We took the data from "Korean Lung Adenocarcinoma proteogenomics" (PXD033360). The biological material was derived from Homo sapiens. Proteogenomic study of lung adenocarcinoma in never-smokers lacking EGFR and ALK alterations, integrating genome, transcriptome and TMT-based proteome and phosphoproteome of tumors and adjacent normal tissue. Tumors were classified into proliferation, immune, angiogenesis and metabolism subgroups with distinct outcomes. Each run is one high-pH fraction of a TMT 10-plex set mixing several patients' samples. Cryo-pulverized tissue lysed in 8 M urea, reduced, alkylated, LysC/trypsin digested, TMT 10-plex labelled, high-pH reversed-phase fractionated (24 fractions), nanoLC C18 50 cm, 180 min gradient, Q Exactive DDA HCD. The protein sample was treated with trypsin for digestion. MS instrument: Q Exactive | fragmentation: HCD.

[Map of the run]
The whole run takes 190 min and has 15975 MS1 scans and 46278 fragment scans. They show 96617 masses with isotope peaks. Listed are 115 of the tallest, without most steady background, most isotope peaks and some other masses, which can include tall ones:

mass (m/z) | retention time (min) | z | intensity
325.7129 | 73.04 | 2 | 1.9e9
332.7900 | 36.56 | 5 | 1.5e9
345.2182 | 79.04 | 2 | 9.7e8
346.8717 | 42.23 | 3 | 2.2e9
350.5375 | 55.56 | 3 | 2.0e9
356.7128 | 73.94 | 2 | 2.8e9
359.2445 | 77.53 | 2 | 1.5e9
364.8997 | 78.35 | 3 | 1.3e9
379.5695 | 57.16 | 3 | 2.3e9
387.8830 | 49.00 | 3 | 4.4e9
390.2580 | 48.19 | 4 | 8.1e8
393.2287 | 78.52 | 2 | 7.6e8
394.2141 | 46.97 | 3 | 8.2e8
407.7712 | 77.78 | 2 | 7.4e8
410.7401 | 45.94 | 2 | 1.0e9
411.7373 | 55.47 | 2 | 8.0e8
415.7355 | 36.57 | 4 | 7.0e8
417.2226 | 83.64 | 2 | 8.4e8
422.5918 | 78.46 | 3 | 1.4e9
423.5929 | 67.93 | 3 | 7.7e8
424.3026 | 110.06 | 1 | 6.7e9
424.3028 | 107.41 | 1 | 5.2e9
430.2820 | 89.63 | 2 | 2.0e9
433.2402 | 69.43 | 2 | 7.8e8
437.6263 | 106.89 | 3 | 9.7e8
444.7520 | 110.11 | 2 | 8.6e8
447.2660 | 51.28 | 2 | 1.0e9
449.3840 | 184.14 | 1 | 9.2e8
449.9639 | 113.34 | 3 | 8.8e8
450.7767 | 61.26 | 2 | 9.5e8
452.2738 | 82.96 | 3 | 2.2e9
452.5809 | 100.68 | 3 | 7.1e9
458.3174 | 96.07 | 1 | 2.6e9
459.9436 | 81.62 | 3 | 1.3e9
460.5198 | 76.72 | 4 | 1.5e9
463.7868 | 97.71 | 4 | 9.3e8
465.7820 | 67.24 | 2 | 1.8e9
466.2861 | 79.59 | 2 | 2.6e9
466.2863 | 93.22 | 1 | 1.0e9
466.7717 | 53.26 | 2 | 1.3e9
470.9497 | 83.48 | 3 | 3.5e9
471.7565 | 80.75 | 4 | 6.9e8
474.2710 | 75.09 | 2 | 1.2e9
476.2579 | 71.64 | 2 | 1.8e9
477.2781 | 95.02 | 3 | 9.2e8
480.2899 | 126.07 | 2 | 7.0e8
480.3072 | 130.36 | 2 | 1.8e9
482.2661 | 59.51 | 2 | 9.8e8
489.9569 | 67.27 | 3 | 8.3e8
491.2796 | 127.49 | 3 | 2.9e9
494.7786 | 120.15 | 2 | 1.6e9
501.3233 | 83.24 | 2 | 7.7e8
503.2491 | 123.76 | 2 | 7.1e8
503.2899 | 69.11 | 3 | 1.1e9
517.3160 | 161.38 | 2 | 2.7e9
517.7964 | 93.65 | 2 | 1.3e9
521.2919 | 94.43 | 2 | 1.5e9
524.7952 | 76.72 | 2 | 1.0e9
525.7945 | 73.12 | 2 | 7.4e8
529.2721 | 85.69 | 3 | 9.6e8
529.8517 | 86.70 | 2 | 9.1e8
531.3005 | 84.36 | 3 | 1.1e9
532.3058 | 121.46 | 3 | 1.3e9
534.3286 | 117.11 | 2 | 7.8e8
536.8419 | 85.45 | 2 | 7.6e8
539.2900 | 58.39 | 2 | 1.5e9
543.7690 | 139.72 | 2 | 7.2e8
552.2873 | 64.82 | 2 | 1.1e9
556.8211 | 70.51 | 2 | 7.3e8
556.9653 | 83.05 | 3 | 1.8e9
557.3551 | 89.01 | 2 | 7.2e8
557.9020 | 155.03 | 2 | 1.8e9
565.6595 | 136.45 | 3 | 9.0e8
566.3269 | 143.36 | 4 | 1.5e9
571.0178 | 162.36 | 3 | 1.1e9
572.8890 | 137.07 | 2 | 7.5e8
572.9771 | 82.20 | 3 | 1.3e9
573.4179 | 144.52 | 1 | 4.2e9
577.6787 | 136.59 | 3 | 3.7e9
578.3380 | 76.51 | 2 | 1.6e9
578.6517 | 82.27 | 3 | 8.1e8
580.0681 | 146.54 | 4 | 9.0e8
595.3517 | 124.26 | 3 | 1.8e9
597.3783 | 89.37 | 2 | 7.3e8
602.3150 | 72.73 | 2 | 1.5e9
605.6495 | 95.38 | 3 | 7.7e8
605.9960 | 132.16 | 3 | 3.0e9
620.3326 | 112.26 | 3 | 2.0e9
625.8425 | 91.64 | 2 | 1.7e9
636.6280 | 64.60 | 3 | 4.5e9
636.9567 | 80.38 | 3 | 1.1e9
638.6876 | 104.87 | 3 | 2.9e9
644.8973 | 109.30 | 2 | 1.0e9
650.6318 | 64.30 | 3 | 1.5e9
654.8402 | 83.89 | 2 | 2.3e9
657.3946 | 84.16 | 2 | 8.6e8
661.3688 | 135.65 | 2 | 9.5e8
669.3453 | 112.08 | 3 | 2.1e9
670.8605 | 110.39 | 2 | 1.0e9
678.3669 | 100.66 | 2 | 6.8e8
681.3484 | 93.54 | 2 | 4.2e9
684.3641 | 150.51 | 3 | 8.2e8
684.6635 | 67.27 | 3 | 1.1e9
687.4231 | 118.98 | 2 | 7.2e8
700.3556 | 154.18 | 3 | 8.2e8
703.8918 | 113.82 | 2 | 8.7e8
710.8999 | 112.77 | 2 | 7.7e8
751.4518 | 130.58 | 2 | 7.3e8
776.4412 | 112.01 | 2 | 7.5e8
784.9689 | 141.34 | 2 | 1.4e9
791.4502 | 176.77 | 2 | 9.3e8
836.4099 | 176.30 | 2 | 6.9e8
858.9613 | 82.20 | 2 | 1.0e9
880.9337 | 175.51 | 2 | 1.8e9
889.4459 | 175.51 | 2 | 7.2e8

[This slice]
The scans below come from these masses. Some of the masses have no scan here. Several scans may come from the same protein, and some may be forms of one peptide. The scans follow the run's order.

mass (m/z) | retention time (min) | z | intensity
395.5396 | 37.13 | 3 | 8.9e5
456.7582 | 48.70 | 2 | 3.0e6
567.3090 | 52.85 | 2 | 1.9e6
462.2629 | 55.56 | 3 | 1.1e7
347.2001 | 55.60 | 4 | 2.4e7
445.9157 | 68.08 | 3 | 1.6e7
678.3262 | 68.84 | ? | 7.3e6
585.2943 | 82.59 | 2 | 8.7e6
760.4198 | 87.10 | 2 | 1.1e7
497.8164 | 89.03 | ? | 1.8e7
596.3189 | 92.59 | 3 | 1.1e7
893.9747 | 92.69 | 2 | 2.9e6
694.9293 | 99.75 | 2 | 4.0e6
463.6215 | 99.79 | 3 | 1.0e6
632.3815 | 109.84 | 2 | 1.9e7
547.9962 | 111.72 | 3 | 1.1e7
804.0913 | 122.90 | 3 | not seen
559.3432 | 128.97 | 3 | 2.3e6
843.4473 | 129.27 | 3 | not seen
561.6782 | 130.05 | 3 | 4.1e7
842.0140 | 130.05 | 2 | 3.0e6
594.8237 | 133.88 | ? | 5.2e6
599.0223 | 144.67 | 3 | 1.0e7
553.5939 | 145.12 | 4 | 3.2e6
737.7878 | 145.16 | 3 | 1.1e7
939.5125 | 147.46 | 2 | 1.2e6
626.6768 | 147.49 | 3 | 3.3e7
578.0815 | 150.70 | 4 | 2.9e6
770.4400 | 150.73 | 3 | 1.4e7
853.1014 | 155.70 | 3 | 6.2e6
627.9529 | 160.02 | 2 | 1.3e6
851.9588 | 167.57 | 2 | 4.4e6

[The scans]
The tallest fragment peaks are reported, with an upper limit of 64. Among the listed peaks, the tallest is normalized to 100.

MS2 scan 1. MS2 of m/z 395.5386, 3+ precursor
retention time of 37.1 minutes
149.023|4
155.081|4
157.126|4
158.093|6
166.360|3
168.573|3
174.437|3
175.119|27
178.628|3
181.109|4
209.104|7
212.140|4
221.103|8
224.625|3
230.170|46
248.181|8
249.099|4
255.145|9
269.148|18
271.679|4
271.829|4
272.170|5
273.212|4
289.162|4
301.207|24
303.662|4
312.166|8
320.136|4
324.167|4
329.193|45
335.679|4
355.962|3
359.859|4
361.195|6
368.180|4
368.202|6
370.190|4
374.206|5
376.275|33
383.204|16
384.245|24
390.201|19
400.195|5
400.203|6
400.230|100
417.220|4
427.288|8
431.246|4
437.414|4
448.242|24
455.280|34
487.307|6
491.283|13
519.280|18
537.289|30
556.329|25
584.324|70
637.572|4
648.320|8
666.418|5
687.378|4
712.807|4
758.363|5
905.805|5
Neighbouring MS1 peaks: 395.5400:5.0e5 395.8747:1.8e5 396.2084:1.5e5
Candidate peptides:
#1 [+229.1629]-AM[+15.9949]AEHAGPR: 99%
From: Maestro heat-like repeat-containing protein family member 1 (MROH1, Q8NDA8)
Assigned peaks: 400.23: y4, 584.32: b4-CH4SO, 230.17: cleaved tag, 329.19: y3, 455.28: b3-CH4SO, 537.29: y5, 175.12: y1, 448.24: b2, 301.21: b1, 384.25: b2-CH4SO, 269.15: y5++, 519.28: b3, 383.20: y4-NH3, 491.28: a3, 255.15: y2-NH3, 312.17: y3-NH3, 648.32: b4, 209.10: int. HA, 158.09: y1-NH3, 374.21: precursor-CH4SO+++, 272.17: y2, 273.21: a1, 155.08: int. GP, 181.11: int. HA-CO

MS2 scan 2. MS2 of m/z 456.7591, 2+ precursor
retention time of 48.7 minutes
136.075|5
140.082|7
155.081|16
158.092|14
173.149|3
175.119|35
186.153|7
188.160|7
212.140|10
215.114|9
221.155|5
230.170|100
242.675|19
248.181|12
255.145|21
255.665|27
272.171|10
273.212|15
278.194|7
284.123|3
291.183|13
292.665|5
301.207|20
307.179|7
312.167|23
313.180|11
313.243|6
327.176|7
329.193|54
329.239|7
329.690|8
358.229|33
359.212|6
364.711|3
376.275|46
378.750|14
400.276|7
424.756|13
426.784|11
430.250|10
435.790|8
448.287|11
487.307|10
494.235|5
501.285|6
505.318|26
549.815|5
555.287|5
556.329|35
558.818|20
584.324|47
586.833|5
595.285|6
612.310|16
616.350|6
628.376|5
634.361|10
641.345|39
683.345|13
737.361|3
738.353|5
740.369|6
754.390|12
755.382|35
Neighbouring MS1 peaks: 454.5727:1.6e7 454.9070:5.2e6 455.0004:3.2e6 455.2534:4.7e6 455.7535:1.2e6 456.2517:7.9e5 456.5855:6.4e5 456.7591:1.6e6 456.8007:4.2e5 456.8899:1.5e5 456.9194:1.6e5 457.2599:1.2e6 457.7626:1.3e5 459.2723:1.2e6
Candidate peptides:
#1 [+229.1629]-AEGPGPR: 90%
From: a variant or close relative of Maestro heat-like repeat-containing protein family member 1 (MROH1, Q8NDA8)
Assigned peaks: 230.17: cleaved tag, 329.19: y3, 584.32: b4, 641.35: b5, 556.33: a4, 175.12: y1, 312.17: y3-NH3, 255.15: y2-NH3, 301.21: b1, 612.31: y6, 273.21: a1, 158.09: y1-NH3, 430.25: b2, 272.17: y2, 595.29: y6-NH3, 284.12: int. EGP

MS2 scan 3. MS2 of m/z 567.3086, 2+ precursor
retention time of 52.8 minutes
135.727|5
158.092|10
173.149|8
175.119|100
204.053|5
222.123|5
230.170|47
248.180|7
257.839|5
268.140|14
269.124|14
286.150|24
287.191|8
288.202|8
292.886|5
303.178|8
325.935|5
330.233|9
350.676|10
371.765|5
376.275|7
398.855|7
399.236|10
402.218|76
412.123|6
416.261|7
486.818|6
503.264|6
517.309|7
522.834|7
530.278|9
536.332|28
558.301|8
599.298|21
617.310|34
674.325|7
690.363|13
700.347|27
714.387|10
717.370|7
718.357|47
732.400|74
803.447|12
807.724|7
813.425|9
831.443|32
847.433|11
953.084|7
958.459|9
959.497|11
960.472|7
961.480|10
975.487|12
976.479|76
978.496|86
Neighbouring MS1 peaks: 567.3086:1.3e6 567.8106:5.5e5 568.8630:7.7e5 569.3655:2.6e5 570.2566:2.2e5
Candidate peptides:
#1 [+229.1629]-GDQSTLQR: 99%
From: Acid sphingomyelinase-like phosphodiesterase 3b (SMPDL3B, Q92485)
Assigned peaks: 175.12: y1, 402.22: b2, 732.40: y6, 230.17: cleaved tag, 718.36: b5, 617.31: b4, 831.44: b6, 700.35: b5-H2O, 286.15: y2-NH3, 599.30: b4-H2O, 690.36: a5, 803.45: a6, 847.43: y7, 959.50: b7, 158.09: y1-NH3, 714.39: y6-H2O, 399.24: y3-NH3, 530.28: b3, 813.43: b6-H2O, 303.18: y2, 287.19: b1, 558.30: precursor-H2O++, 517.31: y4, 416.26: y3

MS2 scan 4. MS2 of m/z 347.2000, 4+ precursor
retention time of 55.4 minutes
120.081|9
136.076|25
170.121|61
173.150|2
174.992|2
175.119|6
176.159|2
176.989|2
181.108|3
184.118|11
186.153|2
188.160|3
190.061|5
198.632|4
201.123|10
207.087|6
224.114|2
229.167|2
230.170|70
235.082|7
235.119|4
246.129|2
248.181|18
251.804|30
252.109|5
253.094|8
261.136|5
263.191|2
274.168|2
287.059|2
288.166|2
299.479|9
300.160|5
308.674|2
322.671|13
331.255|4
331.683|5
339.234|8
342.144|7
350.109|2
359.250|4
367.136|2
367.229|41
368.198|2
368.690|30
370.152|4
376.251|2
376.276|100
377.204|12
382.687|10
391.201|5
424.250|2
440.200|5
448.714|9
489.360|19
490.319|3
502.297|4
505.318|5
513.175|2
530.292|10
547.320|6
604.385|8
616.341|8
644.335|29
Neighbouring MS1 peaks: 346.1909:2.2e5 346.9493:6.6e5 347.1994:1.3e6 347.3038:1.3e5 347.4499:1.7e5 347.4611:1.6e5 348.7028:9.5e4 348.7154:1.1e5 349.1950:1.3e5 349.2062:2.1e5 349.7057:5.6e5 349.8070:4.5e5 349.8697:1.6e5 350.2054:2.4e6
Candidate peptides:
#1 [+229.1629]-HYNHDLK[+229.1629] isolated at M+1: 99%
From: Fibroleukin (FGL2, Q14314)
Assigned peaks: 376.28: y1, 230.17: cleaved tag, 367.23: b1, 644.34: b3, 136.08: immonium Y, 489.36: y2, 322.67: b3++, 184.12: b1++, 530.29: b2, 382.69: b4-NH3++, 448.71: b5++, 299.48: b5+++, 616.34: a3, 604.39: y3, 253.09: int. HD, 339.23: a1, 261.14: b4+++, 391.20: b4++, 440.20: b5-NH3++, 252.11: int. NH, 359.25: y1-NH3, 502.30: a2, 224.11: int. NH-CO, 367.14: int. NHD

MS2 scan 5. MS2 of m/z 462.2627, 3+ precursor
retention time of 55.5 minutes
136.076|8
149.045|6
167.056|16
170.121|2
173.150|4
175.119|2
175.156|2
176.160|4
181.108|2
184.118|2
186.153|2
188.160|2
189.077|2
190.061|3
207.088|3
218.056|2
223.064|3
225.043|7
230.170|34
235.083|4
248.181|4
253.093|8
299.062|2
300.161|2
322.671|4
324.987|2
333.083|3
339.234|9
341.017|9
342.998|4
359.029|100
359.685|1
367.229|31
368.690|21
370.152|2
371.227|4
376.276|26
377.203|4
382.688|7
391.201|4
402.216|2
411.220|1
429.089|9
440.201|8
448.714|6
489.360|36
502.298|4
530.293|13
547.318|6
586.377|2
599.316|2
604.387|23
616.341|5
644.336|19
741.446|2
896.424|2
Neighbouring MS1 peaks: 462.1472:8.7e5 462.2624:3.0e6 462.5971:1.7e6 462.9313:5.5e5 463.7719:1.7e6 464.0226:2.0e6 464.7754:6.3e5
Candidate peptides:
#1 [+229.1629]-HYNHDLK[+229.1629]: 99%
From: Fibroleukin (FGL2, Q14314)
Assigned peaks: 489.36: y2, 230.17: cleaved tag, 367.23: b1, 376.28: y1, 604.39: y3, 644.34: b3, 530.29: b2, 339.23: a1, 253.09: int. HD, 136.08: immonium Y, 440.20: b5-NH3++, 382.69: b4-NH3++, 448.71: b5++, 616.34: a3, 502.30: a2, 371.23: y4++, 322.67: b3++, 391.20: b4++, 741.45: y4, 896.42: b5, 586.38: y3-H2O, 184.12: b1++

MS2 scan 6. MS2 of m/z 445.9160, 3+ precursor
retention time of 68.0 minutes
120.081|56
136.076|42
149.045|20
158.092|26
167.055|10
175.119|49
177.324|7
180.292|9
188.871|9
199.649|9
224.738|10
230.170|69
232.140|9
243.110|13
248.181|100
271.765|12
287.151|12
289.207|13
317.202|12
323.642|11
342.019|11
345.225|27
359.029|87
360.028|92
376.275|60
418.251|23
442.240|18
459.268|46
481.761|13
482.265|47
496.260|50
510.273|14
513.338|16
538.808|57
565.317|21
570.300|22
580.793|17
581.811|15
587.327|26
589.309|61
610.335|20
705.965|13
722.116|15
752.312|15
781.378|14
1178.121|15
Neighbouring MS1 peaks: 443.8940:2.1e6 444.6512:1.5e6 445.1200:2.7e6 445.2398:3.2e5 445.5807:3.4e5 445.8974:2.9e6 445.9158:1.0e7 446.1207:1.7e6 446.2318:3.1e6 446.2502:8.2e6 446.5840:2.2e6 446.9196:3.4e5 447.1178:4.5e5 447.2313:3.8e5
Candidate peptides:
#1 [+229.1629]-SEFRQNLGR: 99%
From: AP-2 complex subunit alpha-2 (AP2A2, O94973) (or a close relative)
Assigned peaks: 230.17: cleaved tag, 120.08: immonium F, 496.26: b6++, 175.12: y1, 459.27: y4, 345.23: y3, 587.33: y5, 158.09: y1-NH3, 418.25: a2, 570.30: y5-NH3, 565.32: a3, 442.24: y4-NH3, 510.27: y8++, 289.21: a1, 317.20: b1, 232.14: y2

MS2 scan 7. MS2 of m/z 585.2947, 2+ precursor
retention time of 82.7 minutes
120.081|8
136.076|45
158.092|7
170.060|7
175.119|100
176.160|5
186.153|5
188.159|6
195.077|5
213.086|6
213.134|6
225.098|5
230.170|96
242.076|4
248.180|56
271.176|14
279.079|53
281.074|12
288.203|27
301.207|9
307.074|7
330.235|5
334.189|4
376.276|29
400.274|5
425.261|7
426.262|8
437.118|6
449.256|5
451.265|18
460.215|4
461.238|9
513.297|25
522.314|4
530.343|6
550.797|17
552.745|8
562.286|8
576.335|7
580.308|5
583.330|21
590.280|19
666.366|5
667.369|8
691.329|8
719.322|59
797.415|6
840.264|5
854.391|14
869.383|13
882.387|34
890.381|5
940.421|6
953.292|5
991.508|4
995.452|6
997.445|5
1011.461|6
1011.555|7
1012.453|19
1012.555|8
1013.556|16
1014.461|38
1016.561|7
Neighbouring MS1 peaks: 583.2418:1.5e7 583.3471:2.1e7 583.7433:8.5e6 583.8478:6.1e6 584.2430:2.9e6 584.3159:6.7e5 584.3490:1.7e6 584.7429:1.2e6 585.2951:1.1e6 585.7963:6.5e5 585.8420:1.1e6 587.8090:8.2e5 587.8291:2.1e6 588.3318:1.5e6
Candidate peptides:
#1 [+229.1629]-AC[+57.0215]EEYLR: 99%
From: Maestro heat-like repeat-containing protein family member 1 (MROH1, Q8NDA8)
Assigned peaks: 175.12: y1, 230.17: cleaved tag, 719.32: b4, 136.08: immonium Y, 882.39: b5, 288.20: y2, 590.28: b3, 451.27: y3, 854.39: a5, 271.18: y2-NH3, 869.38: y6, 461.24: b2, 301.21: b1, 562.29: a3, 691.33: a4, 158.09: y1-NH3, 580.31: y4

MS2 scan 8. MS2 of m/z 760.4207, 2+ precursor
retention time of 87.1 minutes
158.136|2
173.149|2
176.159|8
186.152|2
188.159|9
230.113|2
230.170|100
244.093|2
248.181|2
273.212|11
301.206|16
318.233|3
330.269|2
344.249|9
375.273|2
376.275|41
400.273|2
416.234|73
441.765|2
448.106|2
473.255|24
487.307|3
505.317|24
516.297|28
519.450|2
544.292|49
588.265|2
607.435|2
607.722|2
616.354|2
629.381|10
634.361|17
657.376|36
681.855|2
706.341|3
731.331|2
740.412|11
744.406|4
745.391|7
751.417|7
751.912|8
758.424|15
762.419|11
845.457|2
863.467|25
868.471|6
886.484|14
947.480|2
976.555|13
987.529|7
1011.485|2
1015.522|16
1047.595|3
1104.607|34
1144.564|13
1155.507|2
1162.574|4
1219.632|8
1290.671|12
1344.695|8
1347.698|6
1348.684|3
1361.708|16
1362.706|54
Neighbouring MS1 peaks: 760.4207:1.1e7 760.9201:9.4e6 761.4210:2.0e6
Candidate peptides:
#1 [+229.1629]-ADGALTQEEK[+229.1629]: 99%
From: ATP-binding cassette sub-family C member 3 (ABCC3, O15438)
Assigned peaks: 230.17: cleaved tag, 416.23: b2, 544.29: b4, 376.28: y1, 657.38: b5, 1104.61: y8, 516.30: a4, 863.47: y5, 505.32: y2, 473.26: b3, 634.36: y3, 1015.52: b8, 301.21: b1, 758.42: b6, 886.48: b7, 976.56: y6, 1144.56: b9, 740.41: b6-H2O, 273.21: a1, 762.42: y4, 629.38: a5, 1219.63: y9, 751.91: precursor-NH3++, 751.42: precursor-H2O++, 987.53: a8, 745.39: y4-NH3, 868.47: b7-H2O, 744.41: y4-H2O, 1047.60: y7, 487.31: y2-H2O, 230.11: int. TQ, 845.46: y5-H2O, 244.09: int. DGA, 616.35: y3-H2O

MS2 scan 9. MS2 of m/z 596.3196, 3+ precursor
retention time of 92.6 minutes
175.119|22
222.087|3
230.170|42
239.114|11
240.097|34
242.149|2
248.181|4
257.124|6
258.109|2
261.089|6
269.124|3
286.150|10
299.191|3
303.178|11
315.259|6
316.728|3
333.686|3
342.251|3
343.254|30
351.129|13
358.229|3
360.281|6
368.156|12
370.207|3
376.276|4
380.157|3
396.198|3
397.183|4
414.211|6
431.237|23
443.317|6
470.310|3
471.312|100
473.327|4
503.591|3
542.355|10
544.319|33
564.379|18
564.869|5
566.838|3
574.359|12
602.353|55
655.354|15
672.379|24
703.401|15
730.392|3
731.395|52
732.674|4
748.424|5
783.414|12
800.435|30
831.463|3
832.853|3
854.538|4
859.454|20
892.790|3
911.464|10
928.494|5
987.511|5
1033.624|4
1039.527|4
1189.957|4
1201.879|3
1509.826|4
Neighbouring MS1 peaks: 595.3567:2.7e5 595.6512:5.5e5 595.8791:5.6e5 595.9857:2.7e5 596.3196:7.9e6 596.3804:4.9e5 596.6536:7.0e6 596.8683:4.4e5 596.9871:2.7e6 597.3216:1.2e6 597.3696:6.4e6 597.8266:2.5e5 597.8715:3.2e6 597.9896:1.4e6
Candidate peptides:
#1 [+229.1629]-LQMEQQQQLQQR: 99%
From: Mitochondrial import receptor subunit TOM22 homolog (TOMM22, Q9NS69)
Assigned peaks: 471.31: b2, 602.35: b3, 731.40: b4, 230.17: cleaved tag, 240.10: int. EQ-H2O, 544.32: y4, 343.25: b1, 800.44: y6, 672.38: y5, 431.24: y3, 175.12: y1, 859.45: b5, 655.35: y5-NH3, 703.40: a4, 574.36: a3, 783.41: y6-NH3, 303.18: y2, 911.46: y7-NH3, 286.15: y2-NH3, 257.12: int. QQ, 315.26: a1, 414.21: y3-NH3, 443.32: a2, 261.09: int. ME, 987.51: b6, 928.49: y7, 1039.53: y8-NH3, 831.46: a5, 370.21: int. QQL, 258.11: int. EQ, 242.15: int. QL

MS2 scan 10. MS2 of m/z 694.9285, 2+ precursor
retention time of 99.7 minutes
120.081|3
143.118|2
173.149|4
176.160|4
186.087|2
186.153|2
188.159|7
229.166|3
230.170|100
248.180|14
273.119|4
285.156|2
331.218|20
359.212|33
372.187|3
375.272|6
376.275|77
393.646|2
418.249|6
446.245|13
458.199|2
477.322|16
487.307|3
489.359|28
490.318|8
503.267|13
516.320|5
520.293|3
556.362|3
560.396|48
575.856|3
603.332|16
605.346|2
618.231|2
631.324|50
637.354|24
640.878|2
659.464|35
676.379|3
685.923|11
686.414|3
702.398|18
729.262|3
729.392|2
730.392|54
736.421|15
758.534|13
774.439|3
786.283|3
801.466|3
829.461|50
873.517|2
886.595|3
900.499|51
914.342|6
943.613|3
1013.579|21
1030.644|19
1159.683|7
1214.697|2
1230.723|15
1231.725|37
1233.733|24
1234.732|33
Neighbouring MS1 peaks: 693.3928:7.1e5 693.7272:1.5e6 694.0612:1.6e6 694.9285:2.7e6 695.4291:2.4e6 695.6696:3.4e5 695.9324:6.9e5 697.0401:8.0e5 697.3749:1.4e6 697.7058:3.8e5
Candidate peptides:
#1 [+229.1629]-ESGQVVAIK[+229.1629]: 99%
From: Serine/threonine-protein kinase 3 (STK3, Q13188)
Assigned peaks: 230.17: cleaved tag, 376.28: y1, 730.39: b5, 900.50: b7, 631.32: b4, 829.46: b6, 560.40: y3, 659.46: y4, 359.21: b1, 489.36: y2, 1013.58: b8, 331.22: a1, 1030.64: y8, 702.40: a5, 603.33: a4, 446.25: b2, 503.27: b3, 758.53: y5, 685.92: precursor-H2O++, 418.25: a2, 273.12: int. SGQ, 801.47: a6, 943.61: y7, 372.19: int. SGQV, 686.41: precursor-NH3++, 886.60: y6, 285.16: int. GQV, 186.09: int. GQ

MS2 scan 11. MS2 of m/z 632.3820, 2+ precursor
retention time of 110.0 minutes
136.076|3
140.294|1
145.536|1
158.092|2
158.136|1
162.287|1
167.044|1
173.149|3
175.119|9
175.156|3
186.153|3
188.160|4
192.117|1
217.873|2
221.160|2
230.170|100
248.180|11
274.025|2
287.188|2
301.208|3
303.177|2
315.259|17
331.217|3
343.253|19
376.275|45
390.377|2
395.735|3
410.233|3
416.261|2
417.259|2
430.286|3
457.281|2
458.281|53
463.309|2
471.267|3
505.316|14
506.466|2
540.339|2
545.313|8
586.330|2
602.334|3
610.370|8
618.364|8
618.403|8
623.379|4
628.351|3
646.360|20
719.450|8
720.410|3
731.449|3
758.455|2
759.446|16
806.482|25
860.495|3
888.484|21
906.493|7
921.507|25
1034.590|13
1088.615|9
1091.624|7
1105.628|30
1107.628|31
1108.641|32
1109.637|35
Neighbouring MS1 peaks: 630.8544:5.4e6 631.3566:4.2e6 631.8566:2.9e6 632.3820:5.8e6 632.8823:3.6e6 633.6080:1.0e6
Candidate peptides:
#1 [+229.1629]-LDSTLEK[+229.1629]: 99%
From: Mitochondrial inner membrane m-AAA protease component AFG3L2 (AFG3L2, Q9Y4W6)
Assigned peaks: 230.17: cleaved tag, 458.28: b2, 376.28: y1, 921.51: y6, 806.48: y5, 888.48: b6, 646.36: b4, 343.25: b1, 315.26: a1, 759.45: b5, 505.32: y2, 545.31: b3, 719.45: y4, 618.40: y3, 618.36: a4, 623.38: precursor-H2O++, 731.45: a5, 628.35: b4-H2O, 860.50: a6, 430.29: a2

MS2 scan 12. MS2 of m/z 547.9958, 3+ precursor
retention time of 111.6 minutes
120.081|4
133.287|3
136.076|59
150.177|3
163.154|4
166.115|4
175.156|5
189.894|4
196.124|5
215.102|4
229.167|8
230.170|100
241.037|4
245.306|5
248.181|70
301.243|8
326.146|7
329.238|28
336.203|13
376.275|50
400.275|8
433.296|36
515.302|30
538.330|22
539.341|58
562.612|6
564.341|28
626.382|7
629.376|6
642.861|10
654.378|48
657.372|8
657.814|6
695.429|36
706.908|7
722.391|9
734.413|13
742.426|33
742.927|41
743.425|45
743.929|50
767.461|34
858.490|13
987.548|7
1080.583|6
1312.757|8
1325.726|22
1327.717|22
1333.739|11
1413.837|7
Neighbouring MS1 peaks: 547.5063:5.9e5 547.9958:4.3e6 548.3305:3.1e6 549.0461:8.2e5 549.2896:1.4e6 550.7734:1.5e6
Candidate peptides:
#1 [+229.1629]-VADRLYGVYK[+229.1629]: 99%
From: Sorting nexin-4 (SNX4, O95219)
Assigned peaks: 230.17: cleaved tag, 136.08: immonium Y, 539.34: y2, 376.28: y1, 654.38: b4-NH3, 695.43: y4, 767.46: b5-NH3, 515.30: b3, 564.34: y7++, 329.24: b1, 336.20: b4++, 858.49: y5, 301.24: a1, 400.28: b2, 657.37: y9++, 987.55: b7-NH3

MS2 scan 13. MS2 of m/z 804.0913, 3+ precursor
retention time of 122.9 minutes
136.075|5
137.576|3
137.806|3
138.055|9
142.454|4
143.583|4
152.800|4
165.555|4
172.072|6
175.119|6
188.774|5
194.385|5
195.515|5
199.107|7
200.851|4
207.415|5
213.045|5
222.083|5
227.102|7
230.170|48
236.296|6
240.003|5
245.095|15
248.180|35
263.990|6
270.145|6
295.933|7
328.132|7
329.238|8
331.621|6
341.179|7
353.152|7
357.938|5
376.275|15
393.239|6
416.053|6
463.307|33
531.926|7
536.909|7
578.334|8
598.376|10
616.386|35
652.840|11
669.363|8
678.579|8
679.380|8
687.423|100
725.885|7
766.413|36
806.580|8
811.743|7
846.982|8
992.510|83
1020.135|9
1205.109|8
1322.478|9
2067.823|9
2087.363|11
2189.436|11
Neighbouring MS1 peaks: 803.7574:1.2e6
Candidate peptides:
#1 [+229.1629]-VSLSAPM[+15.9949]TTNGLPESTDSK[+229.1629] isolated at M+1: 85%
#2 [+229.1629]-VSLSAP[+15.9949]MTTNGLPESTDSK[+229.1629] isolated at M+1: 10%
From: Serine/threonine-protein phosphatase 4 regulatory subunit 2 (PPP4R2, Q9NY27)
Assigned peaks, assuming the first: 687.42: b5, 992.51: y7, 230.17: cleaved tag, 766.41: y5, 616.39: b4, 463.31: y2, 376.28: y1, 245.10: int. PM[+15.9949], 598.38: b4-H2O, 329.24: b1, 578.33: y3, 679.38: y4, 199.11: int. PE-CO, 227.10: int. PE, 172.07: int. NG

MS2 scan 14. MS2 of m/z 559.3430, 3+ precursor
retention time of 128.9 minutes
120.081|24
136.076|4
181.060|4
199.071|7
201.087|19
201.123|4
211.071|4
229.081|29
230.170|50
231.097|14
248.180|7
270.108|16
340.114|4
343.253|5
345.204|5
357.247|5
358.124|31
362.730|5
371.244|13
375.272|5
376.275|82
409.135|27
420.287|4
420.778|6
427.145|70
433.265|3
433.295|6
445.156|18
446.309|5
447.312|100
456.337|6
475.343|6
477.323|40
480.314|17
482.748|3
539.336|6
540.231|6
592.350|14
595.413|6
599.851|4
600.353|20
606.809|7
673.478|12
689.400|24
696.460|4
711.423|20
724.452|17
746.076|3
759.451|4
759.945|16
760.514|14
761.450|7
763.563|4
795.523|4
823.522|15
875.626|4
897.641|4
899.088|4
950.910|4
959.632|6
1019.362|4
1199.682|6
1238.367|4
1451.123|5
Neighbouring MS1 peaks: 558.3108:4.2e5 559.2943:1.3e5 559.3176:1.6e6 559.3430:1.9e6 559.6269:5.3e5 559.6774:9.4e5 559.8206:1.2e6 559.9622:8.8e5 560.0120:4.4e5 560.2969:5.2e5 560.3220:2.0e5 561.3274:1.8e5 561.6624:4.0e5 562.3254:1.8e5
Candidate peptides:
#1 [+229.1629]-LIREVFPDTK[+229.1629]: 99%
From: Acid sphingomyelinase-like phosphodiesterase 3b (SMPDL3B, Q92485)
Assigned peaks: 376.28: y1, 230.17: cleaved tag, 477.32: y2, 120.08: immonium F, 689.40: y4, 600.35: b8++, 724.45: b4-NH3, 823.52: b5-NH3, 592.35: y3, 371.24: b4++, 420.78: b5++, 595.41: b3-NH3, 456.34: b2, 343.25: b1, 345.20: y4++, 362.73: b4-NH3++

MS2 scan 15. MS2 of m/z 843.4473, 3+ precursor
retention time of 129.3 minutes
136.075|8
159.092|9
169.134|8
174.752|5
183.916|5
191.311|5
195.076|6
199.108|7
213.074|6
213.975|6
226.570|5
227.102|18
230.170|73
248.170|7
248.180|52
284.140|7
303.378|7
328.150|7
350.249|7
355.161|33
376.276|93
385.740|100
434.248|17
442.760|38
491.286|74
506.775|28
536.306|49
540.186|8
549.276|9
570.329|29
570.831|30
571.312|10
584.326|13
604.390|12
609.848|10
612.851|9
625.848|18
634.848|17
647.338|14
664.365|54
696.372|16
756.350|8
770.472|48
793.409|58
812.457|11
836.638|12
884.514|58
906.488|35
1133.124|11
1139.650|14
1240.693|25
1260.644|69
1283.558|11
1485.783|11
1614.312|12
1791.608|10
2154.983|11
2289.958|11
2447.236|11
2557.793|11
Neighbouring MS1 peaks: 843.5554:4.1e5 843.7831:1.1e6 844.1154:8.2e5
Candidate peptides:
#1 [+229.1629]-RVIGDNPWTPEQLEQC[+57.0215]K[+229.1629]: 99%
From: Proteasome adapter and scaffold protein ECM29 (ECPAS, Q5VYK3)
Assigned peaks: 385.74: b5++, 376.28: y1, 491.29: b7++, 230.17: cleaved tag, 1260.64: y8, 793.41: y4, 884.51: b6, 664.37: y3, 536.31: y2, 770.47: b5, 442.76: b6++, 906.49: y5, 355.16: int. PEQ, 625.85: b9-H2O++, 227.10: int. PE, 434.25: b6-NH3++, 634.85: b9++, 647.34: y3-NH3, 584.33: b8++, 159.09: immonium W, 328.15: int. TPE, 284.14: int. PW, 199.11: int. TP

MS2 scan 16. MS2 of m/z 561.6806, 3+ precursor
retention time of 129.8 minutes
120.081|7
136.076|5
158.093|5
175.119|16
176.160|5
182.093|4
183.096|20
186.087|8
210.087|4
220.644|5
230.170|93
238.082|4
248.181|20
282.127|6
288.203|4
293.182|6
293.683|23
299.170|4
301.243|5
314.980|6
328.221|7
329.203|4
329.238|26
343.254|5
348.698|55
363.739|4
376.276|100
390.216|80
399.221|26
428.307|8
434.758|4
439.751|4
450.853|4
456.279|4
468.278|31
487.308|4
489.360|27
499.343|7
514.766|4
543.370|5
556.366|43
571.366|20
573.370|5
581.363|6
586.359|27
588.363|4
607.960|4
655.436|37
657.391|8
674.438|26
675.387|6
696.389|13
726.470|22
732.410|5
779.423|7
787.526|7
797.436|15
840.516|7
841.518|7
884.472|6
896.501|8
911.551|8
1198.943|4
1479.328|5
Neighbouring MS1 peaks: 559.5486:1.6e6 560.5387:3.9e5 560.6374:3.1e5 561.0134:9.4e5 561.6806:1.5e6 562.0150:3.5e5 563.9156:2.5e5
Candidate peptides:
#1 [+229.1629]-THIDTVINALK[+229.1629]: 99%
From: AP-2 complex subunit alpha-1 (AP2A1, O95782)
Assigned peaks: 376.28: y1, 230.17: cleaved tag, 390.22: b5-H2O++, 348.70: b4++, 468.28: b2, 489.36: y2, 674.44: y4, 399.22: b5++, 797.44: b5, 696.39: b4, 896.50: b6, 186.09: int. NA, 779.42: b5-H2O, 787.53: y5, 581.36: b3, 158.09: int. NA-CO, 543.37: y3-NH3, 299.17: int. INA, 439.75: b6-H2O++

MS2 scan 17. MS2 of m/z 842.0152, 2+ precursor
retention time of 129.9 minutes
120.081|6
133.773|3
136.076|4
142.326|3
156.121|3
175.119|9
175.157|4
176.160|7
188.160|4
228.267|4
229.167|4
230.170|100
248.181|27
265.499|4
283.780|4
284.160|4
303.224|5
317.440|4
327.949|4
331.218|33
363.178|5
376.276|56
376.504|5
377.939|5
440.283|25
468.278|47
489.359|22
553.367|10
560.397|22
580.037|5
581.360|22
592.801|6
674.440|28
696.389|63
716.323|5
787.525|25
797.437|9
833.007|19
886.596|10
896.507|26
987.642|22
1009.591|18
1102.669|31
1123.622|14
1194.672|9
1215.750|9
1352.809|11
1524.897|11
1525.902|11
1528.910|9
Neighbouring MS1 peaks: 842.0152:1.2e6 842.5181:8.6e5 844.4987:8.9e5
The same neutral mass as scan 16, at another charge and at about the same time. Shared peaks include that scan's b3, b4, b5, b6, y1, y2, y4 and y5.
Candidate peptides:
#1 [+229.1629]-THIDTVINALK[+229.1629]: 99%
From: AP-2 complex subunit alpha-1 (AP2A1, O95782)
Assigned peaks: 230.17: cleaved tag, 696.39: b4, 376.28: y1, 468.28: b2, 331.22: b1, 1102.67: y8, 674.44: y4, 896.51: b6, 440.28: a2, 787.53: y5, 489.36: y2, 987.64: y7, 581.36: b3, 560.40: y3, 833.01: precursor-H2O++, 1009.59: b7, 1123.62: b8, 1352.81: y10, 553.37: a3, 886.60: y6, 797.44: b5, 1215.75: y9, 1194.67: b9, 303.22: a1

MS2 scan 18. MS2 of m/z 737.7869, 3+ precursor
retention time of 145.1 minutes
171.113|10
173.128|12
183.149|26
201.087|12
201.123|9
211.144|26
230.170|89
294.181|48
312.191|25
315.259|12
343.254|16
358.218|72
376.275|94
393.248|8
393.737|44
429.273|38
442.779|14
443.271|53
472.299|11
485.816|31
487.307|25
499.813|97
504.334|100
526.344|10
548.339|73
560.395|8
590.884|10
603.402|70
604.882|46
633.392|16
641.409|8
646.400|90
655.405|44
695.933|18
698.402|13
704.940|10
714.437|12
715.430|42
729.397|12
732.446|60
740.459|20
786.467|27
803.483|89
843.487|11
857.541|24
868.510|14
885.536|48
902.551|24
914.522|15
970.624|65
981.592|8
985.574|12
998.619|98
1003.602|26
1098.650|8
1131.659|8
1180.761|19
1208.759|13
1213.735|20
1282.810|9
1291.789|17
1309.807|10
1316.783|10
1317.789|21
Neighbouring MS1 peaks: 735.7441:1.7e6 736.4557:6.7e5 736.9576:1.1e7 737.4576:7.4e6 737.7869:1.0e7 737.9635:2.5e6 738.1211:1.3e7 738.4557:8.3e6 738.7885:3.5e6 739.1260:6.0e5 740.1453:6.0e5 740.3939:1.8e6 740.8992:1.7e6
Candidate peptides:
#1 [+229.1629]-LRTDAVLPLTVAEVQK[+229.1629]: 99%
From: Mesothelin (MSLN, Q13421)
Assigned peaks: 504.33: y2, 998.62: b7, 499.81: b7++, 376.28: y1, 646.40: b10-H2O++, 803.48: y5, 230.17: cleaved tag, 548.34: b8++, 358.22: b4++, 603.40: y3, 970.62: a7, 732.45: y4, 443.27: b6++, 294.18: int. PLT-H2O, 885.54: b6, 604.88: b9++, 655.41: b10++, 393.74: b5++, 715.43: b4, 786.47: b5, 1003.60: y7, 211.14: int. LP, 183.15: int. LP-CO, 487.31: y2-NH3, 312.19: int. PLT, 902.55: y6, 857.54: a6, 1213.74: y9, 740.46: b12++, 1180.76: a9, 695.93: b11-H2O++, 1291.79: b10-H2O, 343.25: b1, 868.51: b6-NH3, 442.78: y6-H2O++, 1208.76: b9, 698.40: b4-NH3, 201.09: int. AE, 315.26: a1, 173.13: int. TV-CO, 714.44: y4-H2O, 1309.81: b10, 704.94: b11++, 171.11: int. AV, 201.12: int. TV, 981.59: b7-NH3

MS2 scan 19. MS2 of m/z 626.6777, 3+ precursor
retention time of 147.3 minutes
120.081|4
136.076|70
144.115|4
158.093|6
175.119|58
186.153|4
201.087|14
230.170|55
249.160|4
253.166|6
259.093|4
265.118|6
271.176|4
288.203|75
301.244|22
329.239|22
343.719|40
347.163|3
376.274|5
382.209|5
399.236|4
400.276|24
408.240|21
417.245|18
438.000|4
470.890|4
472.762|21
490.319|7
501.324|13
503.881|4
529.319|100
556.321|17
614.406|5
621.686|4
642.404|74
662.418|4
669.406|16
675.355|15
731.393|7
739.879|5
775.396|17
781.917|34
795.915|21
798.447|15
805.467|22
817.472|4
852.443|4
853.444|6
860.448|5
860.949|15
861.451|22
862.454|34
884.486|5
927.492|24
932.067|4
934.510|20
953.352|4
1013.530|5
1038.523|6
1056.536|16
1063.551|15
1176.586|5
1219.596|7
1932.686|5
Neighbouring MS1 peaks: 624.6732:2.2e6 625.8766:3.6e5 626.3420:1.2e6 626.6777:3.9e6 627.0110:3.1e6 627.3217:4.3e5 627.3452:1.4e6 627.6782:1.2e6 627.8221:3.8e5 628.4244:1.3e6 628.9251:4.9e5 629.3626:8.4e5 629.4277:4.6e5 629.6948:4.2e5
Candidate peptides:
#1 [+229.1629]-VAELYEEELRELR: 99%
From: Desmin (DES, P17661)
Assigned peaks: 529.32: b3, 288.20: y2, 642.40: b4, 136.08: immonium Y, 175.12: y1, 230.17: cleaved tag, 343.72: y5++, 400.28: b2, 927.49: y7-NH3, 329.24: b1, 301.24: a1, 805.47: b5, 408.24: y6++, 795.92: b11++, 472.76: y7++, 934.51: b6, 417.25: y3, 775.40: y12++, 556.32: y4-NH3, 669.41: y5-NH3, 1056.54: y8-NH3, 798.45: y6-NH3, 675.36: y10++, 1063.55: b7, 201.09: int. AE, 501.32: a3, 731.39: b10++, 1219.60: y9-NH3, 158.09: y1-NH3, 739.88: y11++, 614.41: a4, 271.18: y2-NH3, 259.09: int. EE, 399.24: y3-H2O

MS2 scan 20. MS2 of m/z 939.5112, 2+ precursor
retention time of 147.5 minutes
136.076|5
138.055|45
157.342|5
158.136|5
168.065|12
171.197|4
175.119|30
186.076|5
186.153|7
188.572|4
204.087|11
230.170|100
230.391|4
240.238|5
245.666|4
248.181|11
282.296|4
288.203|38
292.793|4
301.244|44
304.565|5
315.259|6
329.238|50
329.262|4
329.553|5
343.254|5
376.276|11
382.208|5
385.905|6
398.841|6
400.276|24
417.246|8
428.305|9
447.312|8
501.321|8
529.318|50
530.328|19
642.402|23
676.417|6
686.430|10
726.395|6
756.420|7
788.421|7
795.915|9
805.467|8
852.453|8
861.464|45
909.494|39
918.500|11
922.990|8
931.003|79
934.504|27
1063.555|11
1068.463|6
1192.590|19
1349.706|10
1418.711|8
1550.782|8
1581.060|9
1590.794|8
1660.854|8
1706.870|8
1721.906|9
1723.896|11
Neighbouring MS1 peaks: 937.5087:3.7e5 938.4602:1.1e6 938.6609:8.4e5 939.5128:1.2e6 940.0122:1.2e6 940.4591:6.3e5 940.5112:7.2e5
Same neutral mass as scan 19, at another charge and at about the same time. Shared peaks include that scan's b4, b5, b6, b7, b11++, y1, y2 and y3.
Candidate peptides:
#1 [+229.1629]-VAELYEEELRELR: 98%
From: Desmin (DES, P17661)
Assigned peaks: 230.17: cleaved tag, 931.00: precursor-NH3++, 529.32: b3, 329.24: b1, 301.24: a1, 288.20: y2, 175.12: y1, 934.50: b6, 400.28: b2, 642.40: b4, 1192.59: b8, 1063.56: b7, 686.43: y5, 1349.71: y10, 795.92: b11++, 417.25: y3, 852.45: b12++, 501.32: a3, 805.47: b5, 136.08: immonium Y

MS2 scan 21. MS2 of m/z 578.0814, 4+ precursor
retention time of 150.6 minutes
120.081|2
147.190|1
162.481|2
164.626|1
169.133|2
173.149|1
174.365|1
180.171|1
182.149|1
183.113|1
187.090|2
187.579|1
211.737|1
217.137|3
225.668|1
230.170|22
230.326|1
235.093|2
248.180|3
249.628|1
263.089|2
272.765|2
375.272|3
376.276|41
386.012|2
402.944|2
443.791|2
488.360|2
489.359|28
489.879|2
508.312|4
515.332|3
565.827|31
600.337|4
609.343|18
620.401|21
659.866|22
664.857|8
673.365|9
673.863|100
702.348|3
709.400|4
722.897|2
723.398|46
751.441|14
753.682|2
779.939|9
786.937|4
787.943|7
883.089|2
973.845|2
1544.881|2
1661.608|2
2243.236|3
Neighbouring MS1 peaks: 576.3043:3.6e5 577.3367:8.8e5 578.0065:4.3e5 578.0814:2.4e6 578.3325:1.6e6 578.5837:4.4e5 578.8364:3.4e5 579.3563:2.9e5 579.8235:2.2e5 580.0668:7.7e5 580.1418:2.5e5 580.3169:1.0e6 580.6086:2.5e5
Candidate peptides:
#1 [+229.1629]-GK[+229.1629]IEEDSEVLMMIK[+229.1629]: 99%
From: Protein CutA (CUTA, O60888)
Assigned peaks: 673.86: b8++, 723.40: b9++, 376.28: y1, 565.83: b6++, 489.36: y2, 230.17: cleaved tag, 620.40: y3, 609.34: b7++, 751.44: y4, 779.94: b10++, 664.86: b8-H2O++, 600.34: b7-H2O++, 508.31: b5++, 443.79: b4++, 263.09: int. MM, 235.09: int. MM-CO

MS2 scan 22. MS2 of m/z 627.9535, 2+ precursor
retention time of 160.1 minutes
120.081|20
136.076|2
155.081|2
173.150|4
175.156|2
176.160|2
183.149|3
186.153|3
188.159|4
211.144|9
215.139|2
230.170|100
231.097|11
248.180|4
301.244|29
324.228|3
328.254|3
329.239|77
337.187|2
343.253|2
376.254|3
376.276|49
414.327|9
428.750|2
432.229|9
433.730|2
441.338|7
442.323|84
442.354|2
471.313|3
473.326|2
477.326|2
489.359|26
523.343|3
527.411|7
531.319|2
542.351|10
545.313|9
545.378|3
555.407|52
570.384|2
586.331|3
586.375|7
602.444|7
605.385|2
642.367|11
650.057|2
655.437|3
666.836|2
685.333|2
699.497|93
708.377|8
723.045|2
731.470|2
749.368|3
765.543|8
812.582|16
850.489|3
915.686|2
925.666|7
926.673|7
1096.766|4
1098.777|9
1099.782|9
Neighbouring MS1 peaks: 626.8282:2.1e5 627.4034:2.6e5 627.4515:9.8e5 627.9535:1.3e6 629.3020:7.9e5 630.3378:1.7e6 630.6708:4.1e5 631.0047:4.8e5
Candidate peptides:
#1 [+229.1629]-VIIPLLK[+229.1629] isolated at M+1: 85%
Assigned peaks: 230.17: cleaved tag, 699.50: y4, 442.32: b2, 329.24: b1, 555.41: b3, 376.28: y1, 301.24: a1, 489.36: y2, 812.58: y5, 414.33: a2, 211.14: int. IP, 765.54: b5, 527.41: a3, 926.67: y6 M+1, 602.44: y3, 925.67: y6, 324.23: int. IIP, 183.15: int. IP-CO

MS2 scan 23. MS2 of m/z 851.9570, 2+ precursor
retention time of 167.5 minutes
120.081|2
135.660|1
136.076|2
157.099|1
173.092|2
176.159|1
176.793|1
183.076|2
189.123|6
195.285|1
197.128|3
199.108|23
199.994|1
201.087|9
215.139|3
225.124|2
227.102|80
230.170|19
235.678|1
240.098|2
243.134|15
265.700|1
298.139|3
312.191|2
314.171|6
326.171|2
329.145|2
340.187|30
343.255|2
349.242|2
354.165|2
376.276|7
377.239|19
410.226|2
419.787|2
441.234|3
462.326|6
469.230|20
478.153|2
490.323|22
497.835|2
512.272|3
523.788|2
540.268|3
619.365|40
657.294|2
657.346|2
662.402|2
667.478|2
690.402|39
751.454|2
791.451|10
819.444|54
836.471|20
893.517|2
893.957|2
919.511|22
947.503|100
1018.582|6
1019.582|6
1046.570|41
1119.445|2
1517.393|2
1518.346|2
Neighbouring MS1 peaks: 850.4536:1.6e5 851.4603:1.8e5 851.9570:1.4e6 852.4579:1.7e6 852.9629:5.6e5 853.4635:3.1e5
Candidate peptides:
#1 [+229.1629]-FIEAEQVPELEAV: 99%
From: Proteasome adapter and scaffold protein ECM29 (ECPAS, Q5VYK3)
Assigned peaks: 947.50: b6, 227.10: int. PE, 819.44: b5, 1046.57: b7, 619.37: b3, 690.40: b4, 340.19: int. PEL, 199.11: int. PE-CO, 919.51: a6, 490.32: b2, 469.23: int. PELE, 230.17: cleaved tag, 377.24: b1, 243.13: int. IE, 791.45: a5, 201.09: int. EA, 189.12: y2, 1019.58: a7 M+1, 1018.58: a7, 314.17: int. IEA, 462.33: a2, 215.14: int. IE-CO, 197.13: int. VP, 540.27: int. PELEA, 657.35: y6, 349.24: a1, 225.12: int. IE-H2O, 120.08: immonium F, 329.15: int. AEQ, 173.09: int. EA-CO, 183.08: int. EA-H2O, 326.17: int. VPE

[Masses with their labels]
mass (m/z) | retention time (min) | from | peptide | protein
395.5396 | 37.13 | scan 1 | [+229.1629]-AM[+15.9949]AEHAGPR | MROH1
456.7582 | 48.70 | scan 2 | [+229.1629]-AEGPGPR | a variant or close relative of MROH1
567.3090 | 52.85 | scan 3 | [+229.1629]-GDQSTLQR | SMPDL3B
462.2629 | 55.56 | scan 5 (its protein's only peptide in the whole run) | [+229.1629]-HYNHDLK[+229.1629] | FGL2 (rests on one peptide)
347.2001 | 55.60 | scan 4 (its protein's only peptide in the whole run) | [+229.1629]-HYNHDLK[+229.1629] isolated at M+1 | FGL2 (rests on one peptide)
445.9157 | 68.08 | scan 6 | [+229.1629]-SEFRQNLGR | AP2A2 (or a close relative)
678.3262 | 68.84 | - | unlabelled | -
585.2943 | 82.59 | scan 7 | [+229.1629]-AC[+57.0215]EEYLR | MROH1
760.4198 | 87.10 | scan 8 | [+229.1629]-ADGALTQEEK[+229.1629] | ABCC3
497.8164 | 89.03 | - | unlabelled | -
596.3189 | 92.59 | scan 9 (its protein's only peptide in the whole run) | [+229.1629]-LQMEQQQQLQQR | TOMM22 (rests on one peptide)
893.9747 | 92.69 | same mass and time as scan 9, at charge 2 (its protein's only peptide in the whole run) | [+229.1629]-LQMEQQQQLQQR | TOMM22 (rests on one peptide)
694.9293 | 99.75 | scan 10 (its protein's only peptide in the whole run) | [+229.1629]-ESGQVVAIK[+229.1629] | STK3 (rests on one peptide)
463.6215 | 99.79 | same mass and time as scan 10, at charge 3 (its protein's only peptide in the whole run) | [+229.1629]-ESGQVVAIK[+229.1629] | STK3 (rests on one peptide)
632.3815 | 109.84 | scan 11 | [+229.1629]-LDSTLEK[+229.1629] | AFG3L2
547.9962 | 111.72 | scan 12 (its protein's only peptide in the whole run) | [+229.1629]-VADRLYGVYK[+229.1629] | SNX4 (rests on one peptide)
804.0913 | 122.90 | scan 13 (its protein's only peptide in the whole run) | [+229.1629]-VSLSAPM[+15.9949]TTNGLPESTDSK[+229.1629] isolated at M+1 (site uncertain) | PPP4R2 (rests on one peptide)
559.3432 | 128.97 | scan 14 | [+229.1629]-LIREVFPDTK[+229.1629] | SMPDL3B
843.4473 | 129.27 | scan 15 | [+229.1629]-RVIGDNPWTPEQLEQC[+57.0215]K[+229.1629] | ECPAS
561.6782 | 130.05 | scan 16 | [+229.1629]-THIDTVINALK[+229.1629] | AP2A1
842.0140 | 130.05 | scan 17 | [+229.1629]-THIDTVINALK[+229.1629] | AP2A1
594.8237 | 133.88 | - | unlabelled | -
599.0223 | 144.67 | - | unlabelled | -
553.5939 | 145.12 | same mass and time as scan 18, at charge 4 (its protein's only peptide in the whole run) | [+229.1629]-LRTDAVLPLTVAEVQK[+229.1629] | MSLN (rests on one peptide)
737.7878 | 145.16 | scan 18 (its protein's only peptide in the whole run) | [+229.1629]-LRTDAVLPLTVAEVQK[+229.1629] | MSLN (rests on one peptide)
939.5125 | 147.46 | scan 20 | [+229.1629]-VAELYEEELRELR | DES
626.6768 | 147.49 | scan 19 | [+229.1629]-VAELYEEELRELR | DES
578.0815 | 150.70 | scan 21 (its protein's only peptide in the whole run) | [+229.1629]-GK[+229.1629]IEEDSEVLMMIK[+229.1629] | CUTA (rests on one peptide)
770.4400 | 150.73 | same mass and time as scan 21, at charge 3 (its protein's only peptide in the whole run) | [+229.1629]-GK[+229.1629]IEEDSEVLMMIK[+229.1629] | CUTA (rests on one peptide)
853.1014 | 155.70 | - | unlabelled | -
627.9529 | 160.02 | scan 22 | [+229.1629]-VIIPLLK[+229.1629] isolated at M+1 | -
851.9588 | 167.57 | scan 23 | [+229.1629]-FIEAEQVPELEAV | ECPAS

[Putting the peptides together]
- Scans 1, 2 and 7: 3 peptides of Maestro heat-like repeat-containing protein family member 1 (MROH1, Q8NDA8) or of its close relatives.
- Scans 3 and 14: 2 peptides of Acid sphingomyelinase-like phosphodiesterase 3b (SMPDL3B, Q92485). These scans cover residues 118-127 and 384-391 of its 455 residues.
- Scans 15 and 23: 2 peptides of Proteasome adapter and scaffold protein ECM29 (ECPAS, Q5VYK3). These scans cover residues 228-244 and 250-262 of its 1845 residues.